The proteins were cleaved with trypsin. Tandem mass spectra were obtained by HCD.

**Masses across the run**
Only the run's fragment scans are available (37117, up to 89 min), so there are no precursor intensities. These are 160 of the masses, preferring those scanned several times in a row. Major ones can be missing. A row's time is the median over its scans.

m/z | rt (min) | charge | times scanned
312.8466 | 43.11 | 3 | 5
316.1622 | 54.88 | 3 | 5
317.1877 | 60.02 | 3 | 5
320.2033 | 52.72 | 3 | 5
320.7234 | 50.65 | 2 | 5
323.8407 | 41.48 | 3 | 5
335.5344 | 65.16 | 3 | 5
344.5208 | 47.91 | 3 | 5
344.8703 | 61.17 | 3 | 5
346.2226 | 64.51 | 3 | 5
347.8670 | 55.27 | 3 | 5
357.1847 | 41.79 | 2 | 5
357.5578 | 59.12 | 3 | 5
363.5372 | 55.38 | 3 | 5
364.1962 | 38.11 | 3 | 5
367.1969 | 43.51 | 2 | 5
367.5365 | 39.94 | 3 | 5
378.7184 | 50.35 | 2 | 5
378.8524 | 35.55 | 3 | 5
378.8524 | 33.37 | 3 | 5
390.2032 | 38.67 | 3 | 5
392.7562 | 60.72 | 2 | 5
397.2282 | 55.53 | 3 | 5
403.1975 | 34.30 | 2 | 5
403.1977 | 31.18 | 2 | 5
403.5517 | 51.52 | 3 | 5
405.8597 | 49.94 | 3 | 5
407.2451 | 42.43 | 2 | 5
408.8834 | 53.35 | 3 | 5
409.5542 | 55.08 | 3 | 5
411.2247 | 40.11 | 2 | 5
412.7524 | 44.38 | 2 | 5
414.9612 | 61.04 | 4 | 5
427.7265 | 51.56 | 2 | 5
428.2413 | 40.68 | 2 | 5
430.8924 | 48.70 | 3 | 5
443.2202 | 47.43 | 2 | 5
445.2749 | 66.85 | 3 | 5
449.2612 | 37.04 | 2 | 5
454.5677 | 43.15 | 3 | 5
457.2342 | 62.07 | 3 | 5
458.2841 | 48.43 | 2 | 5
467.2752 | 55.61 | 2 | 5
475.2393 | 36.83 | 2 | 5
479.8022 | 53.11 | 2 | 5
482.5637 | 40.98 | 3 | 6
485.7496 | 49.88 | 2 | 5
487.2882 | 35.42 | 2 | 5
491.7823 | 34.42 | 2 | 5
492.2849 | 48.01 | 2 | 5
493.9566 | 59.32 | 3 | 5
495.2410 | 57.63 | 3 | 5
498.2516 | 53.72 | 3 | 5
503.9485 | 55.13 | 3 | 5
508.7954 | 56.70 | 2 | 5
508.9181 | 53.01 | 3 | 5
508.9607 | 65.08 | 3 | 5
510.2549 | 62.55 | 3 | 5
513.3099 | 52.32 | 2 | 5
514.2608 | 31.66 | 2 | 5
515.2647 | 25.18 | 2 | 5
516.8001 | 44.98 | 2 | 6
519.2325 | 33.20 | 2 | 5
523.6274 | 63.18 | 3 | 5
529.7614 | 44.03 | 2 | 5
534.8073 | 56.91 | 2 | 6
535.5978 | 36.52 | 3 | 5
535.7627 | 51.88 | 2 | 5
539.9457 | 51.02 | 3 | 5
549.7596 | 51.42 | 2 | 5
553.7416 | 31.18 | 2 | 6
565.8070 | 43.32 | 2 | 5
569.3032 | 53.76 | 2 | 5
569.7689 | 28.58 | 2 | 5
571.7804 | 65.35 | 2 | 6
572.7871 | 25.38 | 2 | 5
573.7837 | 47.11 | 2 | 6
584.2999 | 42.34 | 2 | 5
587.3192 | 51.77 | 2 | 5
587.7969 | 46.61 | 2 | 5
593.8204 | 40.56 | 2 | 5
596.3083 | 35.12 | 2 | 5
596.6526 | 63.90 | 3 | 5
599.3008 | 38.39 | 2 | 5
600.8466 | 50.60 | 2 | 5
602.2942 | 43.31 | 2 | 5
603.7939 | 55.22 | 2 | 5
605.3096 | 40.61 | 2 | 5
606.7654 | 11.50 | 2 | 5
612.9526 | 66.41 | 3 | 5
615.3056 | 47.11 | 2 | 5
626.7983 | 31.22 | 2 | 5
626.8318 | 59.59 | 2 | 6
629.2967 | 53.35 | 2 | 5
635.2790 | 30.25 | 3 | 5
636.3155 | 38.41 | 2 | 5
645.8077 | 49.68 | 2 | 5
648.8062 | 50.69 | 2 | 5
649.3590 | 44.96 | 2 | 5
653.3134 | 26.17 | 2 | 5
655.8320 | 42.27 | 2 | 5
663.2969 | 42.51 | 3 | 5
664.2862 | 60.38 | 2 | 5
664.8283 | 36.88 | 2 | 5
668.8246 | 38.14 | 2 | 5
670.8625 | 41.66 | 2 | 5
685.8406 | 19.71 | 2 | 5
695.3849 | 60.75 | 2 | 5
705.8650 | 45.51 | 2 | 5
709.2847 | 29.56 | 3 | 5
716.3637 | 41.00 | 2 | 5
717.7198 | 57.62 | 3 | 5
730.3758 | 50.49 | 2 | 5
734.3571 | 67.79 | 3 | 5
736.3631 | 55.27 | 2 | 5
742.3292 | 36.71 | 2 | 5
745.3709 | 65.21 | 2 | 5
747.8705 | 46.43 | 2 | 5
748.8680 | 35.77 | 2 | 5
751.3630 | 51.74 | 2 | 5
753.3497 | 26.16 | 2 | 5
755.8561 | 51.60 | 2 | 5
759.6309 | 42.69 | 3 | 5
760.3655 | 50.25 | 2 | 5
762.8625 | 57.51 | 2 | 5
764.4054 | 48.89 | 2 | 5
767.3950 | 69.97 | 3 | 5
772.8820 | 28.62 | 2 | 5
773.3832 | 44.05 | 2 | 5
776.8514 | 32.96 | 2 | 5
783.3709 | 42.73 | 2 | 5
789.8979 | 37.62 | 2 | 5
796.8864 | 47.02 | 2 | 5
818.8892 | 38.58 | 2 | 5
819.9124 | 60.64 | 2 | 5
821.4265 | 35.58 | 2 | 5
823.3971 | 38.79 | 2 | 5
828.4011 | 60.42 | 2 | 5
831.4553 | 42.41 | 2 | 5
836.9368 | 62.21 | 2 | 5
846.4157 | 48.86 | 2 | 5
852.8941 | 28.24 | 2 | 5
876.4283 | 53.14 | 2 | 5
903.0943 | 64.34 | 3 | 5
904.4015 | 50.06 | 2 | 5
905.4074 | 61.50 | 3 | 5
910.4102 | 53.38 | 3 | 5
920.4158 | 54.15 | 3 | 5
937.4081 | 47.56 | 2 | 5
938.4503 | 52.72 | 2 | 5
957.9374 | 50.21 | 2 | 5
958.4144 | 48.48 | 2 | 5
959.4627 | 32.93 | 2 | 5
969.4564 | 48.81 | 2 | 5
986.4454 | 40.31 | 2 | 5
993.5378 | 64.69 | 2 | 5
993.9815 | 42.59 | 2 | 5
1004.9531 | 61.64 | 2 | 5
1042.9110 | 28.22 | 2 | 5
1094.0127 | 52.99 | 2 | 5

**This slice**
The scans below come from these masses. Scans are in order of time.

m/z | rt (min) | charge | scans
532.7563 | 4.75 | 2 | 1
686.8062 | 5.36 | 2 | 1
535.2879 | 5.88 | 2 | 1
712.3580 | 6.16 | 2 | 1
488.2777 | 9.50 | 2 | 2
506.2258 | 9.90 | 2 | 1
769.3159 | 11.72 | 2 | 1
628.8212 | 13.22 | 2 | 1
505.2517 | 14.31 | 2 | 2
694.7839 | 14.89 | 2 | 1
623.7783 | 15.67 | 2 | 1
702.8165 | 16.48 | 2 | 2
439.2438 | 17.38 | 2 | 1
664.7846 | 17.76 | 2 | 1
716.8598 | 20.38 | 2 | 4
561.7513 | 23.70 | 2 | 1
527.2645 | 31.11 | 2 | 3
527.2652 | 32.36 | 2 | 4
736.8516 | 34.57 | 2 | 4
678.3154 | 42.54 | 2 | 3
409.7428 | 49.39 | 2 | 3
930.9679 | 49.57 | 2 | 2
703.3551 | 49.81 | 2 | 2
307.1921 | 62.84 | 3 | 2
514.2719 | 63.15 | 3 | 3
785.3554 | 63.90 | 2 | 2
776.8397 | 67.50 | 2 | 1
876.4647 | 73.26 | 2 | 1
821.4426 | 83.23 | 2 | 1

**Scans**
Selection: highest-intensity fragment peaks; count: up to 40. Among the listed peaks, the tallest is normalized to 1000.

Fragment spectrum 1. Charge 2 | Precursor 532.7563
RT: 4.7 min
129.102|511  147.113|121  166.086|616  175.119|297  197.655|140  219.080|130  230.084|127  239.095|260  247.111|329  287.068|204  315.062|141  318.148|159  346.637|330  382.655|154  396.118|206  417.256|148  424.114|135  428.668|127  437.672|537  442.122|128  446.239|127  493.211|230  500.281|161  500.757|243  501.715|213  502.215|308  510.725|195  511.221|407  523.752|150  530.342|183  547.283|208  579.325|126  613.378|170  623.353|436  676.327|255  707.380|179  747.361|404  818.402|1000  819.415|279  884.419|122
First choice: VM(ox)AAEAEATR (99%)
Fragment ions: y1 at 175.119, b2 at 247.111, b3 at 318.148, precursor-64^2 at 500.757, precursor-18^2 at 523.752, y5 at 547.283, y6 at 676.327, y7 at 747.361, y8 at 818.402

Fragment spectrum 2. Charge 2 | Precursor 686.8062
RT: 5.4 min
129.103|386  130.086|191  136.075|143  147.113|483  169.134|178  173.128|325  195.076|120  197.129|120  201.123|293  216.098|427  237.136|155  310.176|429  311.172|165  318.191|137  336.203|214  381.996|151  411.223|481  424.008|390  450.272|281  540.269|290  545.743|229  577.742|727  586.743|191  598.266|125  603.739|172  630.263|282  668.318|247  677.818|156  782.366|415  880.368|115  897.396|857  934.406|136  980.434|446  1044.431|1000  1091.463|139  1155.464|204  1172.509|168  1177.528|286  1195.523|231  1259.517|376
First choice: ISQM(ox)DNQETYK (99%)
Fragment ions: y1-18 at 129.103, y1-17 at 130.086, Imm-Y at 136.075, y1 at 147.113, a2 at 173.128, b2 at 201.123, SQ internal at 216.098, y2 at 310.176, b3-18 at 311.172, y3 at 411.223, y4 at 540.269, y9-18^2 at 577.742, y9^2 at 586.743, y10-64^2 at 598.266, y10^2 at 630.263, y5 at 668.318, y6 at 782.366, y7-17 at 880.368, y7 at 897.396, y8-64 at 980.434, y8 at 1044.431, y9-17 at 1155.464, y10-64 at 1195.523, y10 at 1259.517

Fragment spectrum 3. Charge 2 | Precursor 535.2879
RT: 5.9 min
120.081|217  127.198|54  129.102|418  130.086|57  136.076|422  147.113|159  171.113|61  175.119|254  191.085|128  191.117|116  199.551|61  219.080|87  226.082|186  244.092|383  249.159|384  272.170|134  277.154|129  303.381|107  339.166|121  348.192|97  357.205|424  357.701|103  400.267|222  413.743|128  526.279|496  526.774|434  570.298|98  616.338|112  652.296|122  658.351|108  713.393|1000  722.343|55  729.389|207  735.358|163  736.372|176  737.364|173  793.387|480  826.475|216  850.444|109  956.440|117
First choice: QDLPTDKPR (99%)
Fragment ions: y1 at 175.119, b2-18 at 226.082, b2 at 244.092, y2 at 272.170, b3-18 at 339.166, y6-18^2 at 348.192, y6^2 at 357.205, y3 at 400.267, y7^2 at 413.743, precursor-18^2 at 526.279, precursor-17^2 at 526.774, y5 at 616.338, b6-18 at 652.296, y6 at 713.393, y7 at 826.475

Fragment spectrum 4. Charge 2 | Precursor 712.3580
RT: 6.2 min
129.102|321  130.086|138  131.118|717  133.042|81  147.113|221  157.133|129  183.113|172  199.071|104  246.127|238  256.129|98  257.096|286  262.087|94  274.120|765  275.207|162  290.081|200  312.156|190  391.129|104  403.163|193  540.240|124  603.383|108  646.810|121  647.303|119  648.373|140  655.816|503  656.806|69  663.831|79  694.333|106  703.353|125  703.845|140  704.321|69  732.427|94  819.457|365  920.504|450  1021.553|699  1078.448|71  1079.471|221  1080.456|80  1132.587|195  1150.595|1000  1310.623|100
First choice: LC(cam)ETTSENTLKK (99%)
Fragment ions: y1-18 at 129.102, y1-17 at 130.086, Imm-C(cam) at 133.042, y1 at 147.113, a2 at 246.127, C(cam)E-28 internal at 262.087, b2 at 274.120, y2 at 275.207, C(cam)E internal at 290.081, C(cam)ET internal at 391.129, b3 at 403.163, y5 at 603.383, y11-18^2 at 646.810, y11-17^2 at 647.303, y11^2 at 655.816, precursor-18^2 at 703.353, precursor-17^2 at 703.845, y6 at 732.427, y7 at 819.457, y8 at 920.504, y9 at 1021.553, y10-18 at 1132.587, y10 at 1150.595, y11 at 1310.623

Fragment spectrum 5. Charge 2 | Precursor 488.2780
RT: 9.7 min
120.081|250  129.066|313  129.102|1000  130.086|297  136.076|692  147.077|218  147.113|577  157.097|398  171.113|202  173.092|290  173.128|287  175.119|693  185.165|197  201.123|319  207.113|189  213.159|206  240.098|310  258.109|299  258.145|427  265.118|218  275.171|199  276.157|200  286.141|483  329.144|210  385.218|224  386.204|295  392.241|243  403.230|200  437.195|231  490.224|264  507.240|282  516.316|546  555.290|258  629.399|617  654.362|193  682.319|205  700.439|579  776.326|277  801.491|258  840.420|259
First choice: SSTALIQQK (99%)
Fragment ions: y1-18 at 129.102, y1-17 at 130.086, a2 at 147.077, y1 at 147.113, b3-18 at 258.109, y2-17 at 258.145, y2 at 275.171, b4-18 at 329.144, y3-18 at 385.218, y3-17 at 386.204, y7-18^2 at 392.241, y3 at 403.230, y4 at 516.316, y5 at 629.399, y6 at 700.439, y7 at 801.491

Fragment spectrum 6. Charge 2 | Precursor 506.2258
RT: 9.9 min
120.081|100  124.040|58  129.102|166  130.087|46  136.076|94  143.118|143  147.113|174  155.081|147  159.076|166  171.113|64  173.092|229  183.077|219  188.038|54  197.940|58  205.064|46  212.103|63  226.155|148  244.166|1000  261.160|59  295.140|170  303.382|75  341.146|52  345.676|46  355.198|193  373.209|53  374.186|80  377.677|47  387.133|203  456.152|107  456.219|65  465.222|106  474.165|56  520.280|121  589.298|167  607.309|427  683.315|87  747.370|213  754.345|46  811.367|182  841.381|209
First choice: EAGM(ox)SFEPK (99%)
Fragment ions: Imm-F at 120.081, y1-18 at 129.102, y1-17 at 130.087, y1 at 147.113, a2 at 173.092, b2-18 at 183.077, GM(ox) internal at 205.064, y2-18 at 226.155, y2 at 244.166, b4-64 at 341.146, y6-64^2 at 345.676, y3-18 at 355.198, y3 at 373.209, y6^2 at 377.677, b4-18 at 387.133, b5-18 at 474.165, y4 at 520.280, y5-18 at 589.298, y5 at 607.309, y7-64 at 747.370, y6 at 754.345, y7 at 811.367

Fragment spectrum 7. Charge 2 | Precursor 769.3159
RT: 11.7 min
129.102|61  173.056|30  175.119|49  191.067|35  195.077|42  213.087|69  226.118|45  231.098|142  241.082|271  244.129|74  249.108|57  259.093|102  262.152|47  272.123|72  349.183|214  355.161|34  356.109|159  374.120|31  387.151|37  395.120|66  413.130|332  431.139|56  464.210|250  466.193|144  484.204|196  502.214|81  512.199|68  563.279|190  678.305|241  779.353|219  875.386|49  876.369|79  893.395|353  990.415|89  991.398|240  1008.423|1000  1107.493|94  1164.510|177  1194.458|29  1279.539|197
First choice: EEDGVDNTDVDSSR (99%)
Fragment ions: DG internal at 173.056, y1 at 175.119, a2 at 231.098, b2-18 at 241.082, b2 at 259.093, y2 at 262.152, DGV internal at 272.123, y3 at 349.183, b3-18 at 356.109, b3 at 374.120, DGVD internal at 387.151, b4-18 at 413.130, b4 at 431.139, y4 at 464.210, b5-18 at 512.199, y5 at 563.279, y6 at 678.305, y7 at 779.353, y8-18 at 875.386, y8-17 at 876.369, y8 at 893.395, y9-18 at 990.415, y9-17 at 991.398, y9 at 1008.423, y10 at 1107.493, y11 at 1164.510, y12 at 1279.539

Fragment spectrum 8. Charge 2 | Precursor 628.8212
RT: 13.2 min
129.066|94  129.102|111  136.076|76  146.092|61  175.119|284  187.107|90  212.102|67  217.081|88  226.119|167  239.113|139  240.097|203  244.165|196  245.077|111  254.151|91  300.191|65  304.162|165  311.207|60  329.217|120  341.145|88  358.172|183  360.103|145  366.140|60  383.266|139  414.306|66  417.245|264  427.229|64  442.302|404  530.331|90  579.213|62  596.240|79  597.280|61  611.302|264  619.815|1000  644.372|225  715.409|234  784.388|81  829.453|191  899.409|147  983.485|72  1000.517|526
First choice: QQGNNANILER (99%)
Fragment ions: y1 at 175.119, b2-18 at 239.113, b2-17 at 240.097, y2 at 304.162, y3 at 417.245, y4 at 530.331, b6-17 at 596.240, precursor-18^2 at 619.815, y5 at 644.372, y6 at 715.409, y7 at 829.453, y9-17 at 983.485, y9 at 1000.517

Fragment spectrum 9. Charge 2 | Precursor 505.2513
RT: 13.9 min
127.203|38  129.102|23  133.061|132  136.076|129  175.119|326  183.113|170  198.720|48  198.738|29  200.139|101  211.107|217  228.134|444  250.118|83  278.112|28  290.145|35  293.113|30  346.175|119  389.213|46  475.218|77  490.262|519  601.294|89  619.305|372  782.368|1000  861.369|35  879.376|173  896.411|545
First choice: INYETVDR (99%)
Fragment ions: Imm-Y at 136.076, y1 at 175.119, a2 at 200.139, b2-17 at 211.107, b2 at 228.134, NY-28 internal at 250.118, NY internal at 278.112, y2 at 290.145, YE internal at 293.113, y3 at 389.213, y4 at 490.262, y5-18 at 601.294, y5 at 619.305, y6 at 782.368, y7-17 at 879.376, y7 at 896.411

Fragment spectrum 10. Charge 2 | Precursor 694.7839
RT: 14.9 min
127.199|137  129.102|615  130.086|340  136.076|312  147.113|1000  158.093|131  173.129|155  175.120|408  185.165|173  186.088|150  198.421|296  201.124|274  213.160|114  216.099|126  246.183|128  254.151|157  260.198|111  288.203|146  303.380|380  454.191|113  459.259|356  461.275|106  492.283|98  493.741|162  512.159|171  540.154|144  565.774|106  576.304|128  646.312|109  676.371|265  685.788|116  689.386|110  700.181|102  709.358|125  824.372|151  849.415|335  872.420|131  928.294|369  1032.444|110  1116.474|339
First choice: C(pyrocam)DSGHC(cam)IDQSVK (75%)
Fragment ions: y1-18 at 129.102, y1-17 at 130.086, y1 at 147.113, y2 at 246.183, y4 at 461.275, y8^2 at 493.741, a5 at 512.159, b5 at 540.154, y10^2 at 565.774, y5 at 576.304, precursor-18^2 at 685.788, y6 at 689.386, b6 at 700.181, y7 at 849.415, b8 at 928.294

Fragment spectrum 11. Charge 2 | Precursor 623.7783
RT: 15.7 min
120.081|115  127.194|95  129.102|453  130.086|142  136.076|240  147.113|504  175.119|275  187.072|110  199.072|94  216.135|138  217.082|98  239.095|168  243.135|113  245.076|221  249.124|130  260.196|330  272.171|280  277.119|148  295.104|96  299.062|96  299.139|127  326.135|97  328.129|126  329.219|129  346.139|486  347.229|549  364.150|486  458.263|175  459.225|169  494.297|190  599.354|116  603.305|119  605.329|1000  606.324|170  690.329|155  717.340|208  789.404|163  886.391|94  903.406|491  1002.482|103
First choice: EDVGENWQNR (99%)
Fragment ions: y1 at 175.119, a2 at 217.082, b2 at 245.076, b3-18 at 326.135, y4 at 603.305, y5 at 717.340, y7-17 at 886.391, y7 at 903.406, y8 at 1002.482

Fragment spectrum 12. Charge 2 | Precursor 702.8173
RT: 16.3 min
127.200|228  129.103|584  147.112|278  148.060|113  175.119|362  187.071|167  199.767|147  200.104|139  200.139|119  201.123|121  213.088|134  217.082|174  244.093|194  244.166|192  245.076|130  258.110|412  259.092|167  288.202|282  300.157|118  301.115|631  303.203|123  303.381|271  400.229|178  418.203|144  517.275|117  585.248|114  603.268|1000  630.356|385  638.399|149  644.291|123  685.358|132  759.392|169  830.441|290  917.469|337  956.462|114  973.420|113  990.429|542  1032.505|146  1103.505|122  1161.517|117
First choice: ENEDSAELVNER (99%)
Fragment ions: y1 at 175.119, b2 at 244.093, y3 at 418.203, y4 at 517.275, y5 at 630.356, y6 at 759.392, y7 at 830.441, y8 at 917.469, y9 at 1032.505, y10 at 1161.517

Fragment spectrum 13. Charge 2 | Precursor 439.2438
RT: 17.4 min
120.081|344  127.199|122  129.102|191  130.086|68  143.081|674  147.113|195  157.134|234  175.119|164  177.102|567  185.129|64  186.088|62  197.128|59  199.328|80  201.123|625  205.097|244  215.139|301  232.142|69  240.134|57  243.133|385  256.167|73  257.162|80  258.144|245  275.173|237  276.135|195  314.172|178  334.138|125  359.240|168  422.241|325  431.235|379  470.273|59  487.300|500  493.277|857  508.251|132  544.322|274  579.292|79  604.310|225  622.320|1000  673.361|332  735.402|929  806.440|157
First choice: AALEAFQK (99%)
Fragment ions: Imm-F at 120.081, y1-18 at 129.102, y1-17 at 130.086, b2 at 143.081, y1 at 147.113, AL-28 internal at 157.134, AL internal at 185.129, LE-28 internal at 215.139, LE internal at 243.133, b3 at 256.167, y2-18 at 257.162, y2-17 at 258.144, y2 at 275.173, FQ internal at 276.135, ALE internal at 314.172, y3 at 422.241, y4 at 493.277, y5-18 at 604.310, y5 at 622.320, y6 at 735.402, y7 at 806.440

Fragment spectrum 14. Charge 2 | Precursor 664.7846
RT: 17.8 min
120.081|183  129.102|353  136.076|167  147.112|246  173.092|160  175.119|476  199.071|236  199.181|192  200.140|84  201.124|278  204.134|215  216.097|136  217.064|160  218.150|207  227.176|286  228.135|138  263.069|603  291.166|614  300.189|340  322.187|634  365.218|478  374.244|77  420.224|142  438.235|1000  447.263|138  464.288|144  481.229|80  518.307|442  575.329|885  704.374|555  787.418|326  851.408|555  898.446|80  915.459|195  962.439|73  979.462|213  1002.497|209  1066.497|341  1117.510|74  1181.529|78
First choice: M(ox)DSQM(ox)EGPVFR (99%)
Fragment ions: Imm-F at 120.081, y1 at 175.119, b2-64 at 199.071, SQ internal at 216.097, b2 at 263.069, y2 at 322.187, y8-18^2 at 481.229, y4 at 518.307, y5 at 575.329, y6 at 704.374, y7 at 851.408, y8-17 at 962.439, y8 at 979.462, y9-64 at 1002.497, y9 at 1066.497, y10 at 1181.529

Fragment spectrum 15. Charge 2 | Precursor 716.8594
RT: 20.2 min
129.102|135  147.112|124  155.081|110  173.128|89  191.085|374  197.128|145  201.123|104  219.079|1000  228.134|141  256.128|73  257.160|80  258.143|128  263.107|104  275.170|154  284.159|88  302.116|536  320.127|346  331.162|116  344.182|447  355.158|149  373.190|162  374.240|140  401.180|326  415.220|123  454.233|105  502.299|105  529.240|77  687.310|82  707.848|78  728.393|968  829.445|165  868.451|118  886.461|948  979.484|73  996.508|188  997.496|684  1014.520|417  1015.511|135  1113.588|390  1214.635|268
First choice: M(ox)ATVQGTPEQVQK (99%)
Fragment ions: y1-18 at 129.102, y1 at 147.112, b2-64 at 155.081, TV-28 internal at 173.128, a2 at 191.085, TV internal at 201.123, b2 at 219.079, VQ internal at 228.134, b3-64 at 256.128, y2-18 at 257.160, y2-17 at 258.143, y2 at 275.170, b3-18 at 302.116, b3 at 320.127, PEQ internal at 355.158, y3 at 374.240, b4-18 at 401.180, y7^2 at 415.220, y4 at 502.299, b5-18 at 529.240, b7-18 at 687.310, precursor-18^2 at 707.848, y6 at 728.393, y7 at 829.445, y8-18 at 868.451, y8 at 886.461, y9-18 at 996.508, y9-17 at 997.496, y9 at 1014.520, y10 at 1113.588, y11 at 1214.635

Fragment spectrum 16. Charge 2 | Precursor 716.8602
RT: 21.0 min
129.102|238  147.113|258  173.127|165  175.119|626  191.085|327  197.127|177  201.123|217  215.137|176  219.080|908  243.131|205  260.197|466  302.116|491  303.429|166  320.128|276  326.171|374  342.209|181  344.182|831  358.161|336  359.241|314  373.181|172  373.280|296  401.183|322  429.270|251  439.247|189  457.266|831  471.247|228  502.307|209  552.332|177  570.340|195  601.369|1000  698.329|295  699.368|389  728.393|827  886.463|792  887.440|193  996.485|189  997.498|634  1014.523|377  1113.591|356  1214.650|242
The same precursor as scan 15. The peaks in common include scan 15's b2, b3, y1, y6, y8, y9 and y10.
First choice: M(ox)ATVQGTPEQVQK (99%)
Fragment ions: y1-18 at 129.102, y1 at 147.113, TV-28 internal at 173.127, a2 at 191.085, TV internal at 201.123, b2 at 219.080, b3-18 at 302.116, b3 at 320.128, b4-18 at 401.183, y6 at 728.393, y8 at 886.463, y9-17 at 997.498, y9 at 1014.523, y10 at 1113.591

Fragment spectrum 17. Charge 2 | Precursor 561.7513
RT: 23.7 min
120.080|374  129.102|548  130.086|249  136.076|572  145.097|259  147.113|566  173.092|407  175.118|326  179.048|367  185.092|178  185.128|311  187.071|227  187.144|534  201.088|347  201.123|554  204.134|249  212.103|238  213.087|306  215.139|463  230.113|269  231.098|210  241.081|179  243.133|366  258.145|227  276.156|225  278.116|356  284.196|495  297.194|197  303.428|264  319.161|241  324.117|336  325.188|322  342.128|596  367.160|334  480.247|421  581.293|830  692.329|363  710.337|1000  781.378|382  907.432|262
First choice: (pyro)-QETAETGFEK (99%)
Fragment ions: Imm-F at 120.080, y1-18 at 129.102, y1-17 at 130.086, TA-28 internal at 145.097, y1 at 147.113, TA internal at 173.092, AE internal at 201.088, a2 at 213.087, ET internal at 231.098, b2 at 241.081, y2-18 at 258.145, y2 at 276.156, b3-18 at 324.117, b3 at 342.128, y4 at 480.247, y5 at 581.293, y6-18 at 692.329, y6 at 710.337, y7 at 781.378

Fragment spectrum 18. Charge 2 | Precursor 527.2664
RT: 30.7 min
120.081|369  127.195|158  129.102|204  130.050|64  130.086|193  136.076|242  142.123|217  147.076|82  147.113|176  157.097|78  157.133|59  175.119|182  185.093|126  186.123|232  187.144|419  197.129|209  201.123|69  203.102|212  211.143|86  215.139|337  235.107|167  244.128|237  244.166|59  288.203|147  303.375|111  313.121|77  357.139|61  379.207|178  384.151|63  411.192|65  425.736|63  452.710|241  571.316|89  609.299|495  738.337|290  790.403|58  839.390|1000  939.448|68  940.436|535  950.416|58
First choice: ITTETEFGR (99%)
Fragment ions: Imm-F at 120.081, y1 at 175.119, TT-18 internal at 185.093, a2 at 187.144, b2-18 at 197.129, TT internal at 203.102, b2 at 215.139, y3 at 379.207, y7-18^2 at 411.192, y5 at 609.299, y6 at 738.337, y7 at 839.390, y8 at 940.436

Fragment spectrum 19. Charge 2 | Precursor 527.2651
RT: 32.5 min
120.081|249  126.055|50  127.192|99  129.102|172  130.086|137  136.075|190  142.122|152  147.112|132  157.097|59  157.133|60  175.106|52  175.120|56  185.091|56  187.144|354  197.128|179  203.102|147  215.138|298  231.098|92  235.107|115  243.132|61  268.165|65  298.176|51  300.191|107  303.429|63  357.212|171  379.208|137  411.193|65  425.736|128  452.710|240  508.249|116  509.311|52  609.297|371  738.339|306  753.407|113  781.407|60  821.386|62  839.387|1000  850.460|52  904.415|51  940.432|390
The same precursor as scan 18, but 2 min later. The peaks in common include that scan's b2, y1, y3, y5, y6, y7 and y8.
First choice: ITTETEFGR (99%)
Fragment ions: Imm-F at 120.081, TT-28 internal at 175.106, y1 at 175.120, TT-18 internal at 185.091, a2 at 187.144, b2-18 at 197.128, TT internal at 203.102, b2 at 215.138, TE internal at 231.098, b3-18 at 298.176, y3 at 379.208, y7-18^2 at 411.193, y4 at 508.249, y5 at 609.297, y6 at 738.339, y7 at 839.387, y8 at 940.432

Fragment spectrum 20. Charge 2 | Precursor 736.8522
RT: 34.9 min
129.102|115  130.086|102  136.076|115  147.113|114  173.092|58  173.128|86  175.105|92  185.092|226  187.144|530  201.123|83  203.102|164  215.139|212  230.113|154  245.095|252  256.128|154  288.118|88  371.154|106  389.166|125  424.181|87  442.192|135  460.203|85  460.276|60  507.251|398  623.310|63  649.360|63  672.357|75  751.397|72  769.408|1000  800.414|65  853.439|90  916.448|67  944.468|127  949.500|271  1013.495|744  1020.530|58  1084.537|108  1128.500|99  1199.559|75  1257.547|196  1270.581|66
First choice: TTADAPM(ox)PPDEALK (99%)
Fragment ions: y1-18 at 129.102, y1-17 at 130.086, y1 at 147.113, TA internal at 173.092, a2 at 175.105, b2-18 at 185.092, b2 at 203.102, PM(ox) internal at 245.095, b3-18 at 256.128, TAD internal at 288.118, b4-18 at 371.154, b4 at 389.166, b5-18 at 442.192, b5 at 460.203, y4 at 460.276, y9^2 at 507.251, y6 at 672.357, y7-18 at 751.397, y7 at 769.408, y8 at 916.448, y9-64 at 949.500, y9 at 1013.495, y10-64 at 1020.530, y10 at 1084.537, y11 at 1199.559

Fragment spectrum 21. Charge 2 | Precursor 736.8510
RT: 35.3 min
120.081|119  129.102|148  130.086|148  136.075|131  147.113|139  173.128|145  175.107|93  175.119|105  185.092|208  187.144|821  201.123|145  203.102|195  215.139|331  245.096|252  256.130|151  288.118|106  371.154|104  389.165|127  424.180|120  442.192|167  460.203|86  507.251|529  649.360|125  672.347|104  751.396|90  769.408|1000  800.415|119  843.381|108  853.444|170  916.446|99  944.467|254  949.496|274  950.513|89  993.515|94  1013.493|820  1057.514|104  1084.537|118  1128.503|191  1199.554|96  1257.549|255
The same precursor as scan 20 and at about the same time. Recurring here: scan 20's b5, y1, y7, y8, y9, y9^2, y10 and y11.
First choice: TTADAPM(ox)PPDEALK (99%)
Fragment ions: y1-18 at 129.102, y1-17 at 130.086, y1 at 147.113, a2 at 175.107, b2-18 at 185.092, b2 at 203.102, PM(ox) internal at 245.096, b3-18 at 256.130, TAD internal at 288.118, b4-18 at 371.154, b4 at 389.165, b5-18 at 442.192, b5 at 460.203, y9^2 at 507.251, y7-18 at 751.396, y7 at 769.408, y8 at 916.446, y9-64 at 949.496, y9 at 1013.493, y10 at 1084.537, y11 at 1199.554

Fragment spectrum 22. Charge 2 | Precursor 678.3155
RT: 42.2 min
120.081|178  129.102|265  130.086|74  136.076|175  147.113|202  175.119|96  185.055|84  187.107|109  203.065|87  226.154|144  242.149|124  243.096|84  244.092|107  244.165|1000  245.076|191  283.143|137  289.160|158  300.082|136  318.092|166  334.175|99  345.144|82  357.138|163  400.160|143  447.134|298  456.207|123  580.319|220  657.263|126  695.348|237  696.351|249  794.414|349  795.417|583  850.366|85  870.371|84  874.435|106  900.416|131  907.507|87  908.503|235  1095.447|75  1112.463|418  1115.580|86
First choice: unassigned

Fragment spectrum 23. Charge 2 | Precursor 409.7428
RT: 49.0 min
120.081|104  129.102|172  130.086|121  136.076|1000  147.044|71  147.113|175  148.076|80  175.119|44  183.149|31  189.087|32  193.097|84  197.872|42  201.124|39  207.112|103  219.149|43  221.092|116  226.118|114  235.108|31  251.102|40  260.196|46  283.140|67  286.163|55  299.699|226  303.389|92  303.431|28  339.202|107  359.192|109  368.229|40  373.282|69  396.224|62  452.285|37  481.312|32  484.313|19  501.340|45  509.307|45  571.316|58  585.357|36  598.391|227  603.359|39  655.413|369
First choice: YGPQILK (99%)
Fragment ions: y1-18 at 129.102, y1-17 at 130.086, Imm-Y at 136.076, y1 at 147.113, a2 at 193.097, b2 at 221.092, PQ internal at 226.118, y2 at 260.196, GPQ internal at 283.140, y5^2 at 299.699, PQI internal at 339.202, y3 at 373.282, GPQI internal at 396.224, PQIL internal at 452.285, y4-17 at 484.313, y4 at 501.340, y5 at 598.391, y6 at 655.413

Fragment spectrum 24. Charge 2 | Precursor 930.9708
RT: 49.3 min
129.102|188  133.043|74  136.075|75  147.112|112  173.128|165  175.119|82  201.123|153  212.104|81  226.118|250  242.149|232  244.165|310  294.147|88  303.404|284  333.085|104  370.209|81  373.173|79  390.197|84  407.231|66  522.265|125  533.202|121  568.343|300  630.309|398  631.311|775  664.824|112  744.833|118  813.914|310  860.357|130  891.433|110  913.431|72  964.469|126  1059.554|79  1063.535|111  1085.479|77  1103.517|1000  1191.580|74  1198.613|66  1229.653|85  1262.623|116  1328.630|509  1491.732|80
First choice: LQQTQAQVDEVVDIM(ox)K (99%)
Fragment ions: y1-18 at 129.102, y1 at 147.112, b2 at 242.149, y2 at 294.147, b3 at 370.209, y3 at 407.231, y4 at 522.265, y8 at 964.469, y9 at 1063.535, y10 at 1191.580, y11 at 1262.623, y13 at 1491.732

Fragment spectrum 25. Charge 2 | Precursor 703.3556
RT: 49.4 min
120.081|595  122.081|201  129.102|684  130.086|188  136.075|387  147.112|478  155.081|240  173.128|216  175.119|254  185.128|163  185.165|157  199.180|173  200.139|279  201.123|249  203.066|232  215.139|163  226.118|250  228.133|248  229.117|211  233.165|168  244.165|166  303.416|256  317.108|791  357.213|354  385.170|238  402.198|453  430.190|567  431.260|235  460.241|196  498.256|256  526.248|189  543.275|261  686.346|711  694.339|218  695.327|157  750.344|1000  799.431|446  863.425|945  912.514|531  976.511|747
First choice: SDNILLGM(ox)DGQVK (99%)
Fragment ions: y1-18 at 129.102, y1-17 at 130.086, y1 at 147.112, NI-28 internal at 200.139, b2 at 203.066, NI internal at 228.133, b3 at 317.108, y3-17 at 357.213, a4 at 402.198, b4 at 430.190, y4 at 431.260, b5-17 at 526.248, b5 at 543.275, y7-64 at 686.346, y7 at 750.344, y8-64 at 799.431, y8 at 863.425, y9-64 at 912.514, y9 at 976.511

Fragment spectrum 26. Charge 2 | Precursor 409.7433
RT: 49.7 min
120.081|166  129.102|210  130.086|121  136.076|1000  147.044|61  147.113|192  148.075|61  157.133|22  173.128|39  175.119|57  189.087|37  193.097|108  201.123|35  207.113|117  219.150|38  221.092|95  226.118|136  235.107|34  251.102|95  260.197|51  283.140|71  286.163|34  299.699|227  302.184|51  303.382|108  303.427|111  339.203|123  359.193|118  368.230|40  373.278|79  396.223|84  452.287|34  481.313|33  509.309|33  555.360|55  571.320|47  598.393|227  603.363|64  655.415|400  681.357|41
The same precursor as scan 23. Shared peaks include scan 23's b2, y1, y2, y3, y5, y5^2 and y6.
First choice: YGPQILK (99%)
Fragment ions: y1-18 at 129.102, y1-17 at 130.086, Imm-Y at 136.076, y1 at 147.113, a2 at 193.097, b2 at 221.092, PQ internal at 226.118, y2 at 260.197, GPQ internal at 283.140, y5^2 at 299.699, PQI internal at 339.203, y3 at 373.278, GPQI internal at 396.223, PQIL internal at 452.287, y5 at 598.393, y6 at 655.415

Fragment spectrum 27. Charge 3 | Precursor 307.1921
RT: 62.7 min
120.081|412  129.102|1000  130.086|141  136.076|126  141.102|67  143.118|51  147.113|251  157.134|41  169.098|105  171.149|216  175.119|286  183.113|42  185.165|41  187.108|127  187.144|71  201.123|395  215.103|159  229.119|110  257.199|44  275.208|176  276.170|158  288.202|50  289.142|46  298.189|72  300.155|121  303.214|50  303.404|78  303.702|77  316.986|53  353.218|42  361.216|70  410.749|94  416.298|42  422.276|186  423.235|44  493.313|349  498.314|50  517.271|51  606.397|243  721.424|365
First choice: VVDLAFKK (99%)
Fragment ions: Imm-F at 120.081, y1-18 at 129.102, y1-17 at 130.086, y1 at 147.113, a2 at 171.149, VD-28 internal at 187.108, DL-28 internal at 201.123, VD internal at 215.103, DL internal at 229.119, y2-18 at 257.199, y2 at 275.208, FK internal at 276.170, DLA internal at 300.155, y5^2 at 303.702, y6^2 at 361.216, y7^2 at 410.749, y3 at 422.276, y4 at 493.313, y5 at 606.397, y6 at 721.424

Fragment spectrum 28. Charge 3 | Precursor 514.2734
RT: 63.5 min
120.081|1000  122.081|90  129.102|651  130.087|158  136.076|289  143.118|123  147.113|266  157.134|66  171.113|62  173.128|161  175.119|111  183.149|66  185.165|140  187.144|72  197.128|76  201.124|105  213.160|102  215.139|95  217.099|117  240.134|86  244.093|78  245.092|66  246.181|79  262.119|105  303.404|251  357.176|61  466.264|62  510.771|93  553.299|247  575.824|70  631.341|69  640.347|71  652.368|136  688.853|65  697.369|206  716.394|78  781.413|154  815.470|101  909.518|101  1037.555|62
First choice: FNEIQKEVSGYVK (99%)
Fragment ions: Imm-F at 120.081, y1-18 at 129.102, y1-17 at 130.087, Imm-Y at 136.076, y1 at 147.113, NE internal at 244.093, b2-17 at 245.092, y2 at 246.181, b2 at 262.119, NEI internal at 357.176, y4 at 466.264, y9-17^2 at 510.771, y5 at 553.299, y10^2 at 575.824, y11-18^2 at 631.341, y11^2 at 640.347, y6 at 652.368, b12-18^2 at 688.853, y12^2 at 697.369, y7 at 781.413, y8 at 909.518, y9 at 1037.555

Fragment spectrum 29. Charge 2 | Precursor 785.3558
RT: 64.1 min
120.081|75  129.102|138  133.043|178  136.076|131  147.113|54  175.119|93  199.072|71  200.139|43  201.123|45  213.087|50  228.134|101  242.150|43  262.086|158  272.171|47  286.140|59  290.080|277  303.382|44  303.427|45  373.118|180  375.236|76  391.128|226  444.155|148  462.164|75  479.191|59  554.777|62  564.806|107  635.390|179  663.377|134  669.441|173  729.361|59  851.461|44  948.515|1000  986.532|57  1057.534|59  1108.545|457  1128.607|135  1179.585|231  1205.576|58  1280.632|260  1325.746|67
First choice: C(cam)ETAC(cam)PTDFLSIR (99%)
Fragment ions: Imm-F at 120.081, a1 at 133.043, y1 at 175.119, LS internal at 201.123, a2 at 262.086, b2 at 290.080, b3-18 at 373.118, y3 at 375.236, b3 at 391.128, b4-18 at 444.155, b4 at 462.164, y9^2 at 554.777, y5 at 635.390, y7 at 851.461, y8 at 948.515, y9 at 1108.545, y10 at 1179.585, y11 at 1280.632

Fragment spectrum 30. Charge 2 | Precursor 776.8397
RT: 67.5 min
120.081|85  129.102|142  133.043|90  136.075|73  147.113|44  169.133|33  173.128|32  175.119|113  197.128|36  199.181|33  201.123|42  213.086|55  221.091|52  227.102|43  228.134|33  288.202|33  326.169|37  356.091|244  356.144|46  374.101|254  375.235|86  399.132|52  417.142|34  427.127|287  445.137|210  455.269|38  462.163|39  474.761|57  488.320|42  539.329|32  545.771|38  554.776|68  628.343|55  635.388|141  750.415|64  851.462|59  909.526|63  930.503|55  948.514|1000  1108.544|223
Relative to scan 29, the neutral mass is about 17.03 Da lighter. Shared peaks include that scan's y1, y3, y5, y7, y8, y9 and y9^2. Shifted by that mass: scan 29's b3 to 374.101, b4 to 445.137.
First choice: C(pyrocam)ETAC(cam)PTDFLSIR (70%)
Fragment ions: Imm-F at 120.081, Imm-C(cam) at 133.043, LS-28 internal at 173.128, y1 at 175.119, LS internal at 201.123, y2 at 288.202, b3-18 at 356.091, b3 at 374.101, y3 at 375.235, a4 at 417.142, b4-18 at 427.127, b4 at 445.137, ETAC(cam) internal at 462.163, y8^2 at 474.761, y4 at 488.320, y9-18^2 at 545.771, y9^2 at 554.776, y5 at 635.388, y6 at 750.415, y7 at 851.462, y8-18 at 930.503, y8 at 948.514, y9 at 1108.544

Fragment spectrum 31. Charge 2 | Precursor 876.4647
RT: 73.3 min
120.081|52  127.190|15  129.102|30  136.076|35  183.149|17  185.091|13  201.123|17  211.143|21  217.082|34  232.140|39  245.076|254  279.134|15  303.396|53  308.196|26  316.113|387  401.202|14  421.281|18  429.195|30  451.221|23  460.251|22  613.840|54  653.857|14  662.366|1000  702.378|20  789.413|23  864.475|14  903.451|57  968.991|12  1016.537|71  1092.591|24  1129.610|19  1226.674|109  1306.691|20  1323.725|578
First choice: DEALPPILNSLEVEGR (99%)
Fragment ions: LP-28 internal at 183.149, SL internal at 201.123, LP internal at 211.143, a2 at 217.082, y2 at 232.140, b2 at 245.076, LPP internal at 308.196, b3 at 316.113, a4 at 401.202, LPPI internal at 421.281, b4 at 429.195, y4 at 460.251, y11^2 at 613.840, y12-17^2 at 653.857, y12^2 at 662.366, y6 at 702.378, y7 at 789.413, y8 at 903.451, y9 at 1016.537, y10 at 1129.610, y11 at 1226.674, y12-17 at 1306.691, y12 at 1323.725

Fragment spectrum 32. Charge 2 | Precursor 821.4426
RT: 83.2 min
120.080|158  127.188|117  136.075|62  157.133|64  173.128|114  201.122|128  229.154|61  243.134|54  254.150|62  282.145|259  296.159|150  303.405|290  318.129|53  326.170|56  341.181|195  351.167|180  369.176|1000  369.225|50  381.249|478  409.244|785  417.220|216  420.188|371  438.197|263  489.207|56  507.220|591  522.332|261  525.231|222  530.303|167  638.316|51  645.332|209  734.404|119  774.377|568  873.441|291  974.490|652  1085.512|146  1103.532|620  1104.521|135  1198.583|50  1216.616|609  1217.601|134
First choice: QIAILETVEDIQNR (99%)
Fragment ions: TV-28 internal at 173.128, TV internal at 201.122, LE internal at 243.134, b3-17 at 296.159, b4-17 at 409.244, y3 at 417.220, b5-17 at 522.332, y4 at 530.303, y5 at 645.332, y6 at 774.377, y7 at 873.441, y8 at 974.490, y9-18 at 1085.512, y9 at 1103.532, y10 at 1216.616

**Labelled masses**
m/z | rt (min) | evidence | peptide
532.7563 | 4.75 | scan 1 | VM(ox)AAEAEATR
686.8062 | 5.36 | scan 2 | ISQM(ox)DNQETYK
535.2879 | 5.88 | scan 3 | QDLPTDKPR
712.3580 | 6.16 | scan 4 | LC(cam)ETTSENTLKK
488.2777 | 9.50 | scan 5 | SSTALIQQK
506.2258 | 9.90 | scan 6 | EAGM(ox)SFEPK
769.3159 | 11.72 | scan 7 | EEDGVDNTDVDSSR
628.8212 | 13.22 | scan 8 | QQGNNANILER
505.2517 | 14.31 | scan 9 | INYETVDR
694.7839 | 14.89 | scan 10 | C(pyrocam)DSGHC(cam)IDQSVK (uncertain)
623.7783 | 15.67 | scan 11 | EDVGENWQNR
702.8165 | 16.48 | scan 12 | ENEDSAELVNER
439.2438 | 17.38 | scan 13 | AALEAFQK
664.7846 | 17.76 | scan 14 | M(ox)DSQM(ox)EGPVFR
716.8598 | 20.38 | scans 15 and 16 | M(ox)ATVQGTPEQVQK
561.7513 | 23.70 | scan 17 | (pyro)-QETAETGFEK
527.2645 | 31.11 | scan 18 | ITTETEFGR
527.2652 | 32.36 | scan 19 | ITTETEFGR
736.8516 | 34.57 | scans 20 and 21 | TTADAPM(ox)PPDEALK
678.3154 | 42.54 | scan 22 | unknown
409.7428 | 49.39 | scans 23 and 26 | YGPQILK
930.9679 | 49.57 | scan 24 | LQQTQAQVDEVVDIM(ox)K
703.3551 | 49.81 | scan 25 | SDNILLGM(ox)DGQVK
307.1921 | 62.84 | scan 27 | VVDLAFKK
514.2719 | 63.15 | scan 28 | FNEIQKEVSGYVK
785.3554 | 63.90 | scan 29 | C(cam)ETAC(cam)PTDFLSIR
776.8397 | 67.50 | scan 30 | C(pyrocam)ETAC(cam)PTDFLSIR (uncertain)
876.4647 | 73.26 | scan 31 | DEALPPILNSLEVEGR
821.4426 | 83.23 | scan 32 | QIAILETVEDIQNR